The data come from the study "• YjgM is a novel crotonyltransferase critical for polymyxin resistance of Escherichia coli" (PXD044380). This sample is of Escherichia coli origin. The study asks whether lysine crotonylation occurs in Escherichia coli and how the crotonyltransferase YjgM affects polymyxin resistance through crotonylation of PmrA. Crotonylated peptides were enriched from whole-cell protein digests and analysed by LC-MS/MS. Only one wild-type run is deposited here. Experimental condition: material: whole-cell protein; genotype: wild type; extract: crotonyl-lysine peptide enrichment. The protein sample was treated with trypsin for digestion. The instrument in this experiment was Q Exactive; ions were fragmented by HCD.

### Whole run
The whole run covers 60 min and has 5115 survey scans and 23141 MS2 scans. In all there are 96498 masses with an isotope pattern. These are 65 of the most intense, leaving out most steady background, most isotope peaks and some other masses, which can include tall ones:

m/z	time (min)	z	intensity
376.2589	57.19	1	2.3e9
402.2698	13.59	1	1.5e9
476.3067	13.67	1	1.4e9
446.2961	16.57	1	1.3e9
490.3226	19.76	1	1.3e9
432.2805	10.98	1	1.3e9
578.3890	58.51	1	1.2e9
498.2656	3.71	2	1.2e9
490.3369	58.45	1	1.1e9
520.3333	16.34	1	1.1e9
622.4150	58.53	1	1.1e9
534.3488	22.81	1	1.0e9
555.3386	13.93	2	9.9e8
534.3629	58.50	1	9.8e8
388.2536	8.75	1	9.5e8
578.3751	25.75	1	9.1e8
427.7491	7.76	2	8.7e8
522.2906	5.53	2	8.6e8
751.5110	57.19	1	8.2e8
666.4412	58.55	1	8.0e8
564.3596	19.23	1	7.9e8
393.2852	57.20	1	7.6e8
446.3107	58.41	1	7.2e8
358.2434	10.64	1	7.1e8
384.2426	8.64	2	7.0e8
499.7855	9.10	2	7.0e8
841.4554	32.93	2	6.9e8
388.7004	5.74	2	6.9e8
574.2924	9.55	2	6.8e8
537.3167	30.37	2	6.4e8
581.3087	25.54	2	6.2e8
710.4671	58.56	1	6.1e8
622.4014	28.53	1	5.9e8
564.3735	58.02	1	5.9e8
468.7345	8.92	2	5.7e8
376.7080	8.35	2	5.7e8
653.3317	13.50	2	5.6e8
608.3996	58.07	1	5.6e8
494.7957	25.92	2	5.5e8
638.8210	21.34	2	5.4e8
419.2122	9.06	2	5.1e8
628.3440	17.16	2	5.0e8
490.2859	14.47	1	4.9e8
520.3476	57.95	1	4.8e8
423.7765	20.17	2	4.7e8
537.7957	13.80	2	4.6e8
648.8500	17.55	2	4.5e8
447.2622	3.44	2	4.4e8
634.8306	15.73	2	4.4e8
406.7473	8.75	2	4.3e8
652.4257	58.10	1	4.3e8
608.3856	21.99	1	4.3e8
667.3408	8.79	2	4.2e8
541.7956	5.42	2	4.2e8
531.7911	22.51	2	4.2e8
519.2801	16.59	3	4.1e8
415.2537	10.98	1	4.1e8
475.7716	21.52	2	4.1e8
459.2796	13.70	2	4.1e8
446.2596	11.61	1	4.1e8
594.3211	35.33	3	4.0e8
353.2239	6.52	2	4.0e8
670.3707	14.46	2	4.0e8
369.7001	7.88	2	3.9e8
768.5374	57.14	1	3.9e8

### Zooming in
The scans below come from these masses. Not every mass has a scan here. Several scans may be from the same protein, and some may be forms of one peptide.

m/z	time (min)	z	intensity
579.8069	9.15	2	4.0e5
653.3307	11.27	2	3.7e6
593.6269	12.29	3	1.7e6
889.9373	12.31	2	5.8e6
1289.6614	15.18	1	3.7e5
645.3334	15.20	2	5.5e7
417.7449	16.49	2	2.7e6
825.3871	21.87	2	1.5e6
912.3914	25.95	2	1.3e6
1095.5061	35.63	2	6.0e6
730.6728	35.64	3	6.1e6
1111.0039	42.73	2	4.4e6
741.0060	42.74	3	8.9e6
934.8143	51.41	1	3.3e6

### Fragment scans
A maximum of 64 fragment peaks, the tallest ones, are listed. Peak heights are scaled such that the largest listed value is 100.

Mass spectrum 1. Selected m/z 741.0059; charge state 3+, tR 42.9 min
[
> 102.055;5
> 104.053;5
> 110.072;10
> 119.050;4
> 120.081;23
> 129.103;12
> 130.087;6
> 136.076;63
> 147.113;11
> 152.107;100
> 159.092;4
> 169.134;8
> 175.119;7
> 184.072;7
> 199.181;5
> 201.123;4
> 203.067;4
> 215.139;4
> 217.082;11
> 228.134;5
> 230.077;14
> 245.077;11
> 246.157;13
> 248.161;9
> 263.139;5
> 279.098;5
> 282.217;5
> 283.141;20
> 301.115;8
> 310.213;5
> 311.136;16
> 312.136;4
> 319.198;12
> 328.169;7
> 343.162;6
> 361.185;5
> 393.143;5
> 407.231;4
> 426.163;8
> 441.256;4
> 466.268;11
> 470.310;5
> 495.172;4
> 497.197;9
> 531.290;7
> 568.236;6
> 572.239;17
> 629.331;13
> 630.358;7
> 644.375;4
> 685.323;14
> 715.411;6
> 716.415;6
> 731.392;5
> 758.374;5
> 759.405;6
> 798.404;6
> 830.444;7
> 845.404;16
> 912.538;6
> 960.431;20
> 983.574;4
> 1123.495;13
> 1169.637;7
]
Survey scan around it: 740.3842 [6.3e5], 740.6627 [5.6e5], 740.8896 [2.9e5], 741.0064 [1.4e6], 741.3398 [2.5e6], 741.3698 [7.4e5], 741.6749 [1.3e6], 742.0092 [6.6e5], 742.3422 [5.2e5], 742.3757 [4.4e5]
Assignments:
m/z 147.113: y1 +K
m/z 248.161: y2 +T
m/z 319.198: y3 +A
m/z 466.268: y4 +F
m/z 629.331: y5 +Y
m/z 758.374: y6 +E
m/z 845.404: y7 +S
m/z 960.431: y8 +D
m/z 1123.495: y9 +Y
m/z 245.077: b2 +DE
m/z 572.239: b4 +MK(cr)
m/z 685.323: b5 +L
m/z 343.162: b5++
m/z 798.404: b6 +I
m/z 129.103: y1-H2O
m/z 130.087: y1-NH3
m/z 217.082: a2
m/z 203.067: DS internal
m/z 228.134: IN internal
m/z 230.077: ND internal
m/z 279.098: YD internal
m/z 282.217: K(cr)L-CO internal
m/z 301.115: NDA internal
m/z 310.213: K(cr)L internal
m/z 328.169: MK(cr) internal
m/z 441.256: MK(cr)L internal
m/z 495.172: YDSE internal
m/z 102.055: immonium E
m/z 104.053: immonium M
m/z 120.081: immonium F
m/z 136.076: immonium Y
Peptide call: DEMK(cr)LINDAYDSEYFATK
Chance of being right: 0.99
Protein: Glycerol kinase (glpK, P0A6F4)

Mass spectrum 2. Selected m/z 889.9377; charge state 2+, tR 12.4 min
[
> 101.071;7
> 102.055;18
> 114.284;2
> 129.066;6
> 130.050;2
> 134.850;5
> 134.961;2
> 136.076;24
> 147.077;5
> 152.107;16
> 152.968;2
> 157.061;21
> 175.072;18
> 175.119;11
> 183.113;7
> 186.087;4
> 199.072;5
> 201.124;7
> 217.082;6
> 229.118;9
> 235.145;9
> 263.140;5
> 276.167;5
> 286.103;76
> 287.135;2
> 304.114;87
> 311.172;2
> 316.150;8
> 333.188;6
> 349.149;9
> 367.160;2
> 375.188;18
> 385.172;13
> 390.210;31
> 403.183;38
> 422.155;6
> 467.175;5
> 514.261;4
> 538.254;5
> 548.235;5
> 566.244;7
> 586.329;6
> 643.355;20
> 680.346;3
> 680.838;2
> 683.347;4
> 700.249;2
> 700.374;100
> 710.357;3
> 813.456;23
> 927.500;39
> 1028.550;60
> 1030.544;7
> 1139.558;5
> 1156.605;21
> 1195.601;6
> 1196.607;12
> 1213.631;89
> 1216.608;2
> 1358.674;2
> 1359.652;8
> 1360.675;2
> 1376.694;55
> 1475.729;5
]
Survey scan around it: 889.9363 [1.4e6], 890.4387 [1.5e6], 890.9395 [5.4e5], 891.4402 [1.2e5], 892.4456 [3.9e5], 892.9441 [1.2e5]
Assignments:
m/z 175.119: y1 +R
m/z 276.167: y2 +T
m/z 333.188: y3 +G
m/z 390.210: y4 +G
m/z 586.329: y5 +K(cr)
m/z 643.355: y6 +G
m/z 700.374: y7 +G
m/z 813.456: y8 +I
m/z 927.500: y9 +N
m/z 1028.550: y10 +T
m/z 1156.605: y11 +Q
m/z 1213.631: y12 +G
m/z 1376.694: y13 +Y
m/z 175.072: b2 +SS
m/z 304.114: b3 +E
m/z 403.183: b4 +V
m/z 566.244: b5 +Y
m/z 683.347: y7-NH3
m/z 1196.607: y12-NH3
m/z 1358.674: y13-H2O
m/z 1359.652: y13-NH3
m/z 157.061: b2-H2O
m/z 286.103: b3-H2O
m/z 385.172: b4-H2O
m/z 548.235: b5-H2O
m/z 147.077: a2
m/z 375.188: a4
m/z 538.254: a5
m/z 186.087: GQ internal
m/z 199.072: SE-H2O internal
m/z 201.124: EV-CO internal
m/z 217.082: SE internal
m/z 229.118: EV internal
m/z 235.145: VY-CO internal
m/z 263.140: VY internal
m/z 287.135: GQT internal
m/z 311.172: GGK(cr) internal
m/z 316.150: SEV internal
m/z 349.149: YGQ internal
m/z 101.071: immonium Q
m/z 102.055: immonium E
m/z 136.076: immonium Y
Peptide call: SSEVYGQTNIGGK(cr)GGTR
Chance of being right: 0.99
Protein: Glycerol kinase (glpK, P0A6F4)

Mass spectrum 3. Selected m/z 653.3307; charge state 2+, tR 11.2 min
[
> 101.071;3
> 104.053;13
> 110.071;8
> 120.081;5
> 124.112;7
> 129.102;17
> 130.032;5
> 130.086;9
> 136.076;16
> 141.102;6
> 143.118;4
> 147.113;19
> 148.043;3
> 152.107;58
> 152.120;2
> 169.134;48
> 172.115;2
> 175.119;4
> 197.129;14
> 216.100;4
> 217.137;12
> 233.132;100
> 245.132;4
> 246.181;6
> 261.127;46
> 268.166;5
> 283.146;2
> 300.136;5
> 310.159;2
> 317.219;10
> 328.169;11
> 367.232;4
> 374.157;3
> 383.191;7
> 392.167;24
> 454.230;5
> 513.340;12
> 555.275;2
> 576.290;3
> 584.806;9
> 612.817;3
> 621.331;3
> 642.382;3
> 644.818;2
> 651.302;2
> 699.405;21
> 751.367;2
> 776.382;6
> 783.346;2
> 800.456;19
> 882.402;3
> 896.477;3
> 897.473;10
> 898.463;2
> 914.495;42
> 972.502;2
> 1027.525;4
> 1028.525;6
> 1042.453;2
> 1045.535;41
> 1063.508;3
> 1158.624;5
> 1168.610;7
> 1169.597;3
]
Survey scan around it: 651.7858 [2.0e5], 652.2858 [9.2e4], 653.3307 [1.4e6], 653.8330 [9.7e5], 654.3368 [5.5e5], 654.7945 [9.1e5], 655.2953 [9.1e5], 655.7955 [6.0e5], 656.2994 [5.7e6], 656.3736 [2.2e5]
Assignments:
m/z 147.113: y1 +K
m/z 246.181: y2 +V
m/z 317.219: y3 +A
m/z 513.340: y4 +K(cr)
m/z 642.382: y5 +E
m/z 699.405: y6 +G
m/z 800.456: y7 +T
m/z 914.495: y8 +N
m/z 1045.535: y9 +M
m/z 1158.624: y10 +L
m/z 261.127: b2 +M(ox)L
m/z 392.167: b3 +M
m/z 129.102: y1-H2O
m/z 130.086: y1-NH3
m/z 896.477: y8-H2O
m/z 897.473: y8-NH3
m/z 1027.525: y9-H2O
m/z 197.129: b2-CH4SO
m/z 328.169: b3-CH4SO
m/z 374.157: b3-H2O
m/z 233.132: a2
m/z 621.331: precursor-CH4SO++
m/z 644.818: precursor-NH3++
m/z 216.100: NT internal
m/z 217.137: LM-CO internal
m/z 245.132: LM internal
m/z 268.166: K(cr)A internal
m/z 367.232: K(cr)AV internal
m/z 383.191: GEK(cr) internal
m/z 454.230: GEK(cr)A internal
m/z 104.053: immonium M
Peptide call: M(ox)LMNTGEK(cr)AVK
Chance of being right: 0.90
Protein: Glycerol kinase (glpK, P0A6F4)

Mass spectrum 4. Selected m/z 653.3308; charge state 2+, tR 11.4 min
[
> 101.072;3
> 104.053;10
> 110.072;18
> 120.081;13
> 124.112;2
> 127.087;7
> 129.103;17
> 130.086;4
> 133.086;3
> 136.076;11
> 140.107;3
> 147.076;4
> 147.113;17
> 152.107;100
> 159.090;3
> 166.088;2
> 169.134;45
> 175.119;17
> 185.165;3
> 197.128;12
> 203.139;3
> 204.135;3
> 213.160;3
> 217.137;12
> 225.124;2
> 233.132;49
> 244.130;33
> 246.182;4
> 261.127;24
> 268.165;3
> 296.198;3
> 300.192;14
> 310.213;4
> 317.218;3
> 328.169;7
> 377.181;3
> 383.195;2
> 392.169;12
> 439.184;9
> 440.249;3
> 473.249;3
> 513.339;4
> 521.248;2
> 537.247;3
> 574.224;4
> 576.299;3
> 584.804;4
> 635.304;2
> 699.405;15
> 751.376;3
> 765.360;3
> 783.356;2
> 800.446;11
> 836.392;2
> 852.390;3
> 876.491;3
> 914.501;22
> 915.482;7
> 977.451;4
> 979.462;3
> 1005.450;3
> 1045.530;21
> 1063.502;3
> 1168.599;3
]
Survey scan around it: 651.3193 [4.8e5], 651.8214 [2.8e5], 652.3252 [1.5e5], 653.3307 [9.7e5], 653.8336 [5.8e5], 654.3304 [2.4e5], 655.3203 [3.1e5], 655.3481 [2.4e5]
The same precursor as scan 3 and at about the same time. Shared peaks include scan 3's y1, y2, y3, y4, y6, y7, y8 and y9.
Assignments:
m/z 147.113: y1 +K
m/z 246.182: y2 +V
m/z 317.218: y3 +A
m/z 513.339: y4 +K(cr)
m/z 699.405: y6 +GE
m/z 800.446: y7 +T
m/z 914.501: y8 +N
m/z 1045.530: y9 +M
m/z 261.127: b2 +M(ox)L
m/z 392.169: b3 +M
m/z 129.103: y1-H2O
m/z 130.086: y1-NH3
m/z 300.192: y3-NH3
m/z 197.128: b2-CH4SO
m/z 328.169: b3-CH4SO
m/z 233.132: a2
m/z 383.195: GEK(cr) internal
m/z 104.053: immonium M
Peptide call: M(ox)LMNTGEK(cr)AVK
Chance of being right: 0.90
Protein: Glycerol kinase (glpK, P0A6F4)

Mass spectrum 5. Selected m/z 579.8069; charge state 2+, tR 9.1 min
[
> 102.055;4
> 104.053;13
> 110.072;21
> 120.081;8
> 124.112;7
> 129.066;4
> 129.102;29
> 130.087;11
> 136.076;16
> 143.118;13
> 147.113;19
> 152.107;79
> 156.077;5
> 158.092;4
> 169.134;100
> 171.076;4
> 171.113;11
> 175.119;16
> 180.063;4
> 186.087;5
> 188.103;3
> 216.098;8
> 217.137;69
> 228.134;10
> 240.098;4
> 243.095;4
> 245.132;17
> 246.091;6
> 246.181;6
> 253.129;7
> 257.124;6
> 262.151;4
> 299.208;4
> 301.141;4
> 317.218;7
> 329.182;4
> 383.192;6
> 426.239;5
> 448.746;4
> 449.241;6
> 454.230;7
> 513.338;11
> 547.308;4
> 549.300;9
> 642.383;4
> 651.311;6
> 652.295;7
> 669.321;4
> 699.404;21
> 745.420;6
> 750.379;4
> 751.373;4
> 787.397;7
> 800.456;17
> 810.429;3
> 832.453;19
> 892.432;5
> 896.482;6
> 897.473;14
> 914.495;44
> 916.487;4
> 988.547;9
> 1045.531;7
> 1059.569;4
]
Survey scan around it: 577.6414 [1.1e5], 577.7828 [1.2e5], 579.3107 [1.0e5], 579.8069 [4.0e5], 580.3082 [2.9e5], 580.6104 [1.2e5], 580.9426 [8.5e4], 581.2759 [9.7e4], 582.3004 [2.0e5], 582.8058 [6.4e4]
Compared with scan 3, this peptide measures about 147.05 Da lighter. Shared peaks include scan 3's y2, y3, y4, y5, y6, y7, y8 and y9.
Assignments:
m/z 147.113: y1 +K
m/z 246.181: y2 +V
m/z 317.218: y3 +A
m/z 513.338: y4 +K(cr)
m/z 642.383: y5 +E
m/z 699.404: y6 +G
m/z 800.456: y7 +T
m/z 914.495: y8 +N
m/z 1045.531: y9 +M
m/z 245.132: b2 +LM
m/z 129.102: y1-H2O
m/z 130.087: y1-NH3
m/z 299.208: y3-H2O
m/z 896.482: y8-H2O
m/z 897.473: y8-NH3
m/z 448.746: y8-H2O++
m/z 449.241: y8-NH3++
m/z 217.137: a2
m/z 383.192: GEK(cr) internal
m/z 454.230: GEK(cr)A internal
m/z 102.055: immonium E
m/z 104.053: immonium M
Peptide call: LMNTGEK(cr)AVK
Chance of being right: 0.90
Protein: Glycerol kinase (glpK, P0A6F4)

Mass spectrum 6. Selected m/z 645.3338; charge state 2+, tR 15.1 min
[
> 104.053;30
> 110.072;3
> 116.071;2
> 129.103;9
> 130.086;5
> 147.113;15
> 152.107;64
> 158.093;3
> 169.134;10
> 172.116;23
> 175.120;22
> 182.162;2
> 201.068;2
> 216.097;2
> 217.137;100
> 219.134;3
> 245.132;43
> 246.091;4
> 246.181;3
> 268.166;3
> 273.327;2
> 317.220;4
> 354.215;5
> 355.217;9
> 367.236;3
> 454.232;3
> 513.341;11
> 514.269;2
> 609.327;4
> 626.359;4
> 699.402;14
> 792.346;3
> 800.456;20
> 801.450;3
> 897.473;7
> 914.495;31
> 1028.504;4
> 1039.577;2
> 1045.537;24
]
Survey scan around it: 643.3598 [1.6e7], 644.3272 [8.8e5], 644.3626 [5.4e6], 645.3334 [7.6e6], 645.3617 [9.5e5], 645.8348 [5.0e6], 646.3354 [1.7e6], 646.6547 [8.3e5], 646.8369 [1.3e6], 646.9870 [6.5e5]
Compared with scan 3, this peptide measures about 15.99 Da lighter. Recurring here: scan 3's y1, y2, y3, y4, y6, y7, y8 and y9. Shifted by that mass: scan 3's b2 to 245.132.
Assignments:
m/z 147.113: y1 +K
m/z 246.181: y2 +V
m/z 317.220: y3 +A
m/z 513.341: y4 +K(cr)
m/z 699.402: y6 +GE
m/z 800.456: y7 +T
m/z 914.495: y8 +N
m/z 1045.537: y9 +M
m/z 245.132: b2 +ML
m/z 129.103: y1-H2O
m/z 130.086: y1-NH3
m/z 897.473: y8-NH3
m/z 1028.504: y9-NH3
m/z 514.269: y9-H2O++
m/z 217.137: a2
m/z 216.097: NT internal
m/z 246.091: MN internal
m/z 268.166: K(cr)A internal
m/z 367.236: K(cr)AV internal
m/z 454.232: GEK(cr)A internal
m/z 104.053: immonium M
Peptide call: MLMNTGEK(cr)AVK
Chance of being right: 0.90
Protein: Glycerol kinase (glpK, P0A6F4)

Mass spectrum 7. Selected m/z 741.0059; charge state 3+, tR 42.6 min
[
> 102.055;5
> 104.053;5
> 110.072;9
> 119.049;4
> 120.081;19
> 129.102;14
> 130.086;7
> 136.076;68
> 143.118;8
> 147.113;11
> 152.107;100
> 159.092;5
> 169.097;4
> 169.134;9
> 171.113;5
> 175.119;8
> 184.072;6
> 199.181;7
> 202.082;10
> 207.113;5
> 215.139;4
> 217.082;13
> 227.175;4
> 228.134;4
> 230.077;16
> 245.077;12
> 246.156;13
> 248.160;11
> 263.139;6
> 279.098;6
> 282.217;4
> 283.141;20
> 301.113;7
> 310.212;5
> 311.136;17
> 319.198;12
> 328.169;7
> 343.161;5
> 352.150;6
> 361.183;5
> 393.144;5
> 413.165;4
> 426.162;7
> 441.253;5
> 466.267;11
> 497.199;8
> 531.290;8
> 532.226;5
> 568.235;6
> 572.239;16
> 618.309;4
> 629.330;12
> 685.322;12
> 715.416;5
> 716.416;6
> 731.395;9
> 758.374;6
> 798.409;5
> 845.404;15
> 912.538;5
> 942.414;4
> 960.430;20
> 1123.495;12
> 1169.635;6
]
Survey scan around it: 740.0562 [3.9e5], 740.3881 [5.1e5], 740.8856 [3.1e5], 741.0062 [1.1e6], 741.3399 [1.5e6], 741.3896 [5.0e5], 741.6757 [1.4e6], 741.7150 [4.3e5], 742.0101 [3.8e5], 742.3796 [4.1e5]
The same precursor as scan 1 and at about the same time. Recurring here: scan 1's y2, y3, y4, y5, y6, y7, y8 and y9.
Assignments:
m/z 147.113: y1 +K
m/z 248.160: y2 +T
m/z 319.198: y3 +A
m/z 466.267: y4 +F
m/z 629.330: y5 +Y
m/z 758.374: y6 +E
m/z 845.404: y7 +S
m/z 960.430: y8 +D
m/z 1123.495: y9 +Y
m/z 245.077: b2 +DE
m/z 572.239: b4 +MK(cr)
m/z 685.322: b5 +L
m/z 343.161: b5++
m/z 798.409: b6 +I
m/z 129.102: y1-H2O
m/z 130.086: y1-NH3
m/z 942.414: y8-H2O
m/z 217.082: a2
m/z 199.181: LI-CO internal
m/z 202.082: ND-CO internal
m/z 227.175: LI internal
m/z 228.134: IN internal
m/z 230.077: ND internal
m/z 279.098: YD internal
m/z 282.217: K(cr)L-CO internal
m/z 301.113: NDA internal
m/z 310.212: K(cr)L internal
m/z 328.169: MK(cr) internal
m/z 441.253: MK(cr)L internal
m/z 102.055: immonium E
m/z 104.053: immonium M
m/z 120.081: immonium F
m/z 136.076: immonium Y
Peptide call: DEMK(cr)LINDAYDSEYFATK
Chance of being right: 0.99
Protein: Glycerol kinase (glpK, P0A6F4)

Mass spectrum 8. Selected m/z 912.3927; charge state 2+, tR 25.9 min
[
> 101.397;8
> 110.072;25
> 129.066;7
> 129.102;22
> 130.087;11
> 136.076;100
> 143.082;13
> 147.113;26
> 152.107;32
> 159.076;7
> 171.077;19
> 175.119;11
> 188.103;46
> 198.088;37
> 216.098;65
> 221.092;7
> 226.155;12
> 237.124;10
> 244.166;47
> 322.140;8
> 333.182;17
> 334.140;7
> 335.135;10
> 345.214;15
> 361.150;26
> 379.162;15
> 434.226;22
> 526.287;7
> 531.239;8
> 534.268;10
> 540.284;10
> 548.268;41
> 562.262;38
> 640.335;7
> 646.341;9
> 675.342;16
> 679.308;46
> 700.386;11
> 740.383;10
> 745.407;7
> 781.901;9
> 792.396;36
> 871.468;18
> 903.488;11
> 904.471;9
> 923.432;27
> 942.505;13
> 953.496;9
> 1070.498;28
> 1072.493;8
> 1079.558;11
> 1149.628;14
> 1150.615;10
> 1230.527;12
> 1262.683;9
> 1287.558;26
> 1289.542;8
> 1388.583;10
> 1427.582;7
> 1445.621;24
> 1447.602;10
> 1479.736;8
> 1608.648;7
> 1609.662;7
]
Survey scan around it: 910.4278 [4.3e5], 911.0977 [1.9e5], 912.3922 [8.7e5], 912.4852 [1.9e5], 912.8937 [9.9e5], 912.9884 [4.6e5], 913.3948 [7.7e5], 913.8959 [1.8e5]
Assignments:
m/z 147.113: y1 +K
m/z 333.182: y3 +GE
m/z 434.226: y4 +T
m/z 548.268: y5 +N
m/z 679.308: y6 +M
m/z 792.396: y7 +L
m/z 923.432: y8 +M
m/z 1070.498: y9 +F
m/z 1230.527: y10 +C(cam)
m/z 1287.558: y11 +G
m/z 1445.621: y13 +GT
m/z 216.098: b2 +NT
m/z 379.162: b3 +Y
m/z 129.102: y1-H2O
m/z 130.087: y1-NH3
m/z 531.239: y5-NH3
m/z 198.088: b2-H2O
m/z 361.150: b3-H2O
m/z 188.103: a2
m/z 159.076: GT internal
m/z 221.092: YG internal
m/z 322.140: TYG internal
m/z 136.076: immonium Y
Peptide call: NTYGTGC(cam)FMLMNTGEK
Chance of being right: 0.99
Protein: Glycerol kinase (glpK, P0A6F4)

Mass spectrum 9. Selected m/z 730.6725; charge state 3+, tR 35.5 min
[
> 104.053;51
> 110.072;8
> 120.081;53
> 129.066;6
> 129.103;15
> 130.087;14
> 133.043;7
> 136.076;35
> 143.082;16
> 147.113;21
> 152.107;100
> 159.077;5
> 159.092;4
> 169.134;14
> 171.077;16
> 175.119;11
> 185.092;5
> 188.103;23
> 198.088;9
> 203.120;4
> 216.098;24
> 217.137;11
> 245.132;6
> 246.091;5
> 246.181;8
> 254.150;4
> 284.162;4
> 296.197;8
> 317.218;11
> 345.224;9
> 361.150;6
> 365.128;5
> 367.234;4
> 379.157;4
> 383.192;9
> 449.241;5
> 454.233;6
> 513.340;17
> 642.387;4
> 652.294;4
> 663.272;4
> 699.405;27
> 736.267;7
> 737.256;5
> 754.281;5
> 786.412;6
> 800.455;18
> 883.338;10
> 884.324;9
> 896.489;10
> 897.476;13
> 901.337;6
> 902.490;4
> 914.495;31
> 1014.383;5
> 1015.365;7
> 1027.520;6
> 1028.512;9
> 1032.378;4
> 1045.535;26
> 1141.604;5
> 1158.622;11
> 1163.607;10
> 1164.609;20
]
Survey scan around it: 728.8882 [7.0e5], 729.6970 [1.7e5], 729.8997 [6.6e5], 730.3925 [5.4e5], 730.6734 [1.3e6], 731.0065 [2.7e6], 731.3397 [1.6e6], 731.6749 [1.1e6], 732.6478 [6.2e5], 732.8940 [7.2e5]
Relative to scan 6, this peptide measures about 900.34 Da heavier. Recurring here: that scan's y1, y2, y3, y4, y6, y7, y8 and y9.
Assignments:
m/z 147.113: y1 +K
m/z 246.181: y2 +V
m/z 317.218: y3 +A
m/z 513.340: y4 +K(cr)
m/z 642.387: y5 +E
m/z 699.405: y6 +G
m/z 800.455: y7 +T
m/z 914.495: y8 +N
m/z 1045.535: y9 +M
m/z 1158.622: y10 +L
m/z 216.098: b2 +NT
m/z 379.157: b3 +Y
m/z 754.281: b7
m/z 129.103: y1-H2O
m/z 130.087: y1-NH3
m/z 896.489: y8-H2O
m/z 897.476: y8-NH3
m/z 449.241: y8-NH3++
m/z 1027.520: y9-H2O
m/z 1028.512: y9-NH3
m/z 1141.604: y10-NH3
m/z 198.088: b2-H2O
m/z 361.150: b3-H2O
m/z 736.267: b7-H2O
m/z 737.256: b7-NH3
m/z 883.338: b8-H2O
m/z 884.324: b8-NH3
m/z 1014.383: b9-H2O
m/z 1015.365: b9-NH3
m/z 188.103: a2
m/z 159.077: GT internal
m/z 217.137: ML-CO internal
m/z 245.132: ML internal
m/z 246.091: MN internal
m/z 365.128: GC(cam)F internal
m/z 367.234: K(cr)AV internal
m/z 383.192: GEK(cr) internal
m/z 454.233: GEK(cr)A internal
m/z 104.053: immonium M
m/z 120.081: immonium F
m/z 133.043: immonium C(cam)
m/z 136.076: immonium Y
Peptide call: NTYGTGC(cam)FMLMNTGEK(cr)AVK
Chance of being right: 0.99
Protein: Glycerol kinase (glpK, P0A6F4)

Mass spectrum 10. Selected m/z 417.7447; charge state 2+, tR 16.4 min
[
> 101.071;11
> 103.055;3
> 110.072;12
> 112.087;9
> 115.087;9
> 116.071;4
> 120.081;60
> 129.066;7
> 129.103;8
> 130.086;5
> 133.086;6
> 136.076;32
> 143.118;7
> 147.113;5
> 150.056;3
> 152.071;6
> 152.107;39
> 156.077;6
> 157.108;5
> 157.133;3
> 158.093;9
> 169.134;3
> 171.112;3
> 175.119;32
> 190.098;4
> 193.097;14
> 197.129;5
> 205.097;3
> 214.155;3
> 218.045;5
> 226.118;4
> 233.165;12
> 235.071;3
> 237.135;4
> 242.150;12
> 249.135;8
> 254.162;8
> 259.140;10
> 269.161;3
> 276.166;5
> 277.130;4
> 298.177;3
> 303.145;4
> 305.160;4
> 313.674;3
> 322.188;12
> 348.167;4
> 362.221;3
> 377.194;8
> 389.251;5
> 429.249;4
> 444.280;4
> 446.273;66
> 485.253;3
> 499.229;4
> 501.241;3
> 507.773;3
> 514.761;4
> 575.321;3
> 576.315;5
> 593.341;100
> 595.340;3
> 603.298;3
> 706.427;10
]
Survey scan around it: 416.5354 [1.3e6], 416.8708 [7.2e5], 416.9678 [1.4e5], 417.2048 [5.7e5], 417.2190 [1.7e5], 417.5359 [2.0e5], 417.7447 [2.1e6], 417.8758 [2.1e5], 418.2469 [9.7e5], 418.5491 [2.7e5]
Assignments:
m/z 175.119: y1 +R
m/z 276.166: y2 +T
m/z 389.251: y3 +L
m/z 446.273: y4 +G
m/z 593.341: y5 +F
m/z 706.427: y6 +I
m/z 129.066: b2 +GA
m/z 242.150: b3 +I
m/z 157.108: y1-H2O
m/z 158.093: y1-NH3
m/z 259.140: y2-NH3
m/z 429.249: y4-NH3
m/z 576.315: y5-NH3
m/z 101.071: a2
m/z 214.155: a3
m/z 143.118: GL-CO internal
m/z 171.112: GL internal
m/z 205.097: FG internal
m/z 112.087: immonium R-NH3
m/z 120.081: immonium F
Peptide call: GAIFGLTR
Chance of being right: 0.95
Protein: Glycerol kinase (glpK, P0A6F4)

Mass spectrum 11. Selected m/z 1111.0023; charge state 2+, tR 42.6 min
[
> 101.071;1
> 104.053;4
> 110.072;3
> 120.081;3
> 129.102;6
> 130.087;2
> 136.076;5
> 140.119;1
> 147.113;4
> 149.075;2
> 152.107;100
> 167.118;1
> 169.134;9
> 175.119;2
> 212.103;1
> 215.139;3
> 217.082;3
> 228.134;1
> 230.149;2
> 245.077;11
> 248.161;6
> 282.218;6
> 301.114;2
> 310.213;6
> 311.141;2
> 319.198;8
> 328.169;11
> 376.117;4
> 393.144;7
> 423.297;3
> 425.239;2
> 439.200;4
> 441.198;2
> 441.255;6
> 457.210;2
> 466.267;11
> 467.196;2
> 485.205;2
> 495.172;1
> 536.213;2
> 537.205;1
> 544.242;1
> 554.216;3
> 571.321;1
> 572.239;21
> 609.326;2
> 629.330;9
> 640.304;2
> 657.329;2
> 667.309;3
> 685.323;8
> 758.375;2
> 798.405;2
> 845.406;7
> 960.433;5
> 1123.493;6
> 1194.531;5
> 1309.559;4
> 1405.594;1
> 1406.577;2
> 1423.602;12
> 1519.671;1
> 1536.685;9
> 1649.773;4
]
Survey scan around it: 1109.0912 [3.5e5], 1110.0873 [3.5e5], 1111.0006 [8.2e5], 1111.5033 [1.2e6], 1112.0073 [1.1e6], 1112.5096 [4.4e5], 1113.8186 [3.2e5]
Same neutral mass as scan 1, at another charge and at about the same time. Shared peaks include scan 1's y2, y3, y4, y5, y6, y7, y8 and y9.
Assignments:
m/z 147.113: y1 +K
m/z 248.161: y2 +T
m/z 319.198: y3 +A
m/z 466.267: y4 +F
m/z 629.330: y5 +Y
m/z 758.375: y6 +E
m/z 845.406: y7 +S
m/z 960.433: y8 +D
m/z 1123.493: y9 +Y
m/z 1194.531: y10 +A
m/z 1309.559: y11 +D
m/z 1423.602: y12 +N
m/z 1536.685: y13 +I
m/z 1649.773: y14 +L
m/z 245.077: b2 +DE
m/z 376.117: b3 +M
m/z 572.239: b4 +K(cr)
m/z 685.323: b5 +L
m/z 798.405: b6 +I
m/z 129.102: y1-H2O
m/z 130.087: y1-NH3
m/z 230.149: y2-H2O
m/z 1405.594: y12-H2O
m/z 1406.577: y12-NH3
m/z 1519.671: y13-NH3
m/z 667.309: b5-H2O
m/z 217.082: a2
m/z 544.242: a4
m/z 657.329: a5
m/z 228.134: IN internal
m/z 282.218: K(cr)L-CO internal
m/z 301.114: NDA internal
m/z 310.213: K(cr)L internal
m/z 311.141: YF internal
m/z 328.169: MK(cr) internal
m/z 423.297: K(cr)LI internal
m/z 439.200: EMK(cr)-H2O internal
m/z 441.255: MK(cr)L internal
m/z 457.210: EMK(cr) internal
m/z 495.172: YDSE internal
m/z 104.053: immonium M
m/z 120.081: immonium F
m/z 136.076: immonium Y
Peptide call: DEMK(cr)LINDAYDSEYFATK
Chance of being right: 0.99
Protein: Glycerol kinase (glpK, P0A6F4)

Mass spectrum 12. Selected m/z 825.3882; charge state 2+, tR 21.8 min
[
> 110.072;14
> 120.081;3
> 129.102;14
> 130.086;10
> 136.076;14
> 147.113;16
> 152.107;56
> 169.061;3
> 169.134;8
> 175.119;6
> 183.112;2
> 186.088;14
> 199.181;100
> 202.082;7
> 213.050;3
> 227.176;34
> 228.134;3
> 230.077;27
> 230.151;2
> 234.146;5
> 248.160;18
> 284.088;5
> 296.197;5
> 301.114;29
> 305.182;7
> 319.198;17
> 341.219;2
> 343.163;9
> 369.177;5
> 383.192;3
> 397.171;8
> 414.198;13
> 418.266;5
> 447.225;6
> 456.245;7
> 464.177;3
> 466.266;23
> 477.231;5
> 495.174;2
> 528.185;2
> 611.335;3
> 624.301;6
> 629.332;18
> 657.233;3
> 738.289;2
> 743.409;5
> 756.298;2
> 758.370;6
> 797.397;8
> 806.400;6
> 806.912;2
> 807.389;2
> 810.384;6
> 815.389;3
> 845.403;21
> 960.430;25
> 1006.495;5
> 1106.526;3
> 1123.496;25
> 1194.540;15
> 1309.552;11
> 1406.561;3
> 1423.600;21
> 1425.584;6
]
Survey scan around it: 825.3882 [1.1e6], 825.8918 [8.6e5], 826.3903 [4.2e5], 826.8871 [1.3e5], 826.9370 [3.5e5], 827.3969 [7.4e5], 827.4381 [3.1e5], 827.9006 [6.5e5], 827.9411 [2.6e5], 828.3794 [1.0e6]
Compared with scan 11, this peptide measures about 571.23 Da lighter. The peaks in common include scan 11's y5, y6, y7, y8, y9, y10, y11 and y12. Shifted by that mass: that scan's b6 to 227.176 (b2 here).
Assignments:
m/z 147.113: y1 +K
m/z 248.160: y2 +T
m/z 319.198: y3 +A
m/z 466.266: y4 +F
m/z 629.332: y5 +Y
m/z 758.370: y6 +E
m/z 845.403: y7 +S
m/z 960.430: y8 +D
m/z 1123.496: y9 +Y
m/z 1194.540: y10 +A
m/z 1309.552: y11 +D
m/z 1423.600: y12 +N
m/z 227.176: b2 +LI
m/z 341.219: b3 +N
m/z 456.245: b4 +D
m/z 129.102: y1-H2O
m/z 130.086: y1-NH3
m/z 230.151: y2-H2O
m/z 414.198: y7-H2O++
m/z 1406.561: y12-NH3
m/z 199.181: a2
m/z 202.082: ND-CO internal
m/z 228.134: IN internal
m/z 230.077: ND internal
m/z 301.114: NDA internal
m/z 343.163: IND internal
m/z 464.177: NDAY internal
m/z 495.174: YDSE internal
m/z 120.081: immonium F
m/z 136.076: immonium Y
Peptide call: LINDAYDSEYFATK
Chance of being right: 0.99
Protein: Glycerol kinase (glpK, P0A6F4)

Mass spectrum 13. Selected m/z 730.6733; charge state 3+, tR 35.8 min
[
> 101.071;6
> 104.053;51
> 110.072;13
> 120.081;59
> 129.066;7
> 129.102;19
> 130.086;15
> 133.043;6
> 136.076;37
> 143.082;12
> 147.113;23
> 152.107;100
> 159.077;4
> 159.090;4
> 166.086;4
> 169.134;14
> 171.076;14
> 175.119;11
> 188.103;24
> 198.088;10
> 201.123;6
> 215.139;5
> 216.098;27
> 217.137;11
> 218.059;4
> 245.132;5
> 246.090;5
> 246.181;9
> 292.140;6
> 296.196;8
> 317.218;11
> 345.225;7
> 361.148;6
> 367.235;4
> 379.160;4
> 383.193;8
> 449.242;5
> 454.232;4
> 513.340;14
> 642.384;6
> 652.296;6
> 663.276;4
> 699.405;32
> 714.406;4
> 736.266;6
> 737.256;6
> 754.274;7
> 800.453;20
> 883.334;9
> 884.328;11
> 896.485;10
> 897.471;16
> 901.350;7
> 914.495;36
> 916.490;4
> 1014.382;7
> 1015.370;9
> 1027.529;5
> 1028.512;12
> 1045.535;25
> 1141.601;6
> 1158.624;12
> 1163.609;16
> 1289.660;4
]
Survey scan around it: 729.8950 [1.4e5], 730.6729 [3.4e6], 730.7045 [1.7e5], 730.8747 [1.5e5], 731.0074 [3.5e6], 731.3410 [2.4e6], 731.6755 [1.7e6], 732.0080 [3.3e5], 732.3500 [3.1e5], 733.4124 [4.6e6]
The same precursor as scan 9 and at about the same time. The peaks in common include that scan's y3, y4, y5, y6, y7, y8, y9 and y10.
Assignments:
m/z 147.113: y1 +K
m/z 246.181: y2 +V
m/z 317.218: y3 +A
m/z 513.340: y4 +K(cr)
m/z 642.384: y5 +E
m/z 699.405: y6 +G
m/z 800.453: y7 +T
m/z 914.495: y8 +N
m/z 1045.535: y9 +M
m/z 1158.624: y10 +L
m/z 1289.660: y11 +M
m/z 216.098: b2 +NT
m/z 379.160: b3 +Y
m/z 901.350: b8
m/z 129.102: y1-H2O
m/z 130.086: y1-NH3
m/z 896.485: y8-H2O
m/z 897.471: y8-NH3
m/z 449.242: y8-NH3++
m/z 1027.529: y9-H2O
m/z 1028.512: y9-NH3
m/z 1141.601: y10-NH3
m/z 198.088: b2-H2O
m/z 361.148: b3-H2O
m/z 736.266: b7-H2O
m/z 737.256: b7-NH3
m/z 883.334: b8-H2O
m/z 884.328: b8-NH3
m/z 1014.382: b9-H2O
m/z 1015.370: b9-NH3
m/z 188.103: a2
m/z 159.077: GT internal
m/z 217.137: ML-CO internal
m/z 218.059: GC(cam) internal
m/z 245.132: ML internal
m/z 246.090: MN internal
m/z 367.235: K(cr)AV internal
m/z 383.193: GEK(cr) internal
m/z 454.232: GEK(cr)A internal
m/z 104.053: immonium M
m/z 120.081: immonium F
m/z 133.043: immonium C(cam)
m/z 136.076: immonium Y
Peptide call: NTYGTGC(cam)FMLMNTGEK(cr)AVK
Chance of being right: 0.99
Protein: Glycerol kinase (glpK, P0A6F4)

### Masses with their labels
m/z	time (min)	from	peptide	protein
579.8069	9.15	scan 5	LMNTGEK(cr)AVK	glpK
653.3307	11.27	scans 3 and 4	M(ox)LMNTGEK(cr)AVK	glpK
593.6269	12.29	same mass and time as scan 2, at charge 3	SSEVYGQTNIGGK(cr)GGTR	glpK
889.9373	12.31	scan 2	SSEVYGQTNIGGK(cr)GGTR	glpK
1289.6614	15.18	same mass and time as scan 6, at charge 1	MLMNTGEK(cr)AVK	glpK
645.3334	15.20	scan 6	MLMNTGEK(cr)AVK	glpK
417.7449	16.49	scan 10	GAIFGLTR	glpK
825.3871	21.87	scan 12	LINDAYDSEYFATK	glpK
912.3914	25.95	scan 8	NTYGTGC(cam)FMLMNTGEK	glpK
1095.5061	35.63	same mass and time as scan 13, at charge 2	NTYGTGC(cam)FMLMNTGEK(cr)AVK	glpK
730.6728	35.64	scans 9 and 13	NTYGTGC(cam)FMLMNTGEK(cr)AVK	glpK
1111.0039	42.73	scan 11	DEMK(cr)LINDAYDSEYFATK	glpK
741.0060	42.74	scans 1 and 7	DEMK(cr)LINDAYDSEYFATK	glpK
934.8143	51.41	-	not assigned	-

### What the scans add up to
- Scans 1, 2, 3, 4, 5, 6, 7, 8, 9, 10, 11, 12 and 13: 8 peptides of Glycerol kinase (glpK, P0A6F4). These scans cover residues 221-237, 264-282, 319-336 and 363-370 of its 502 residues.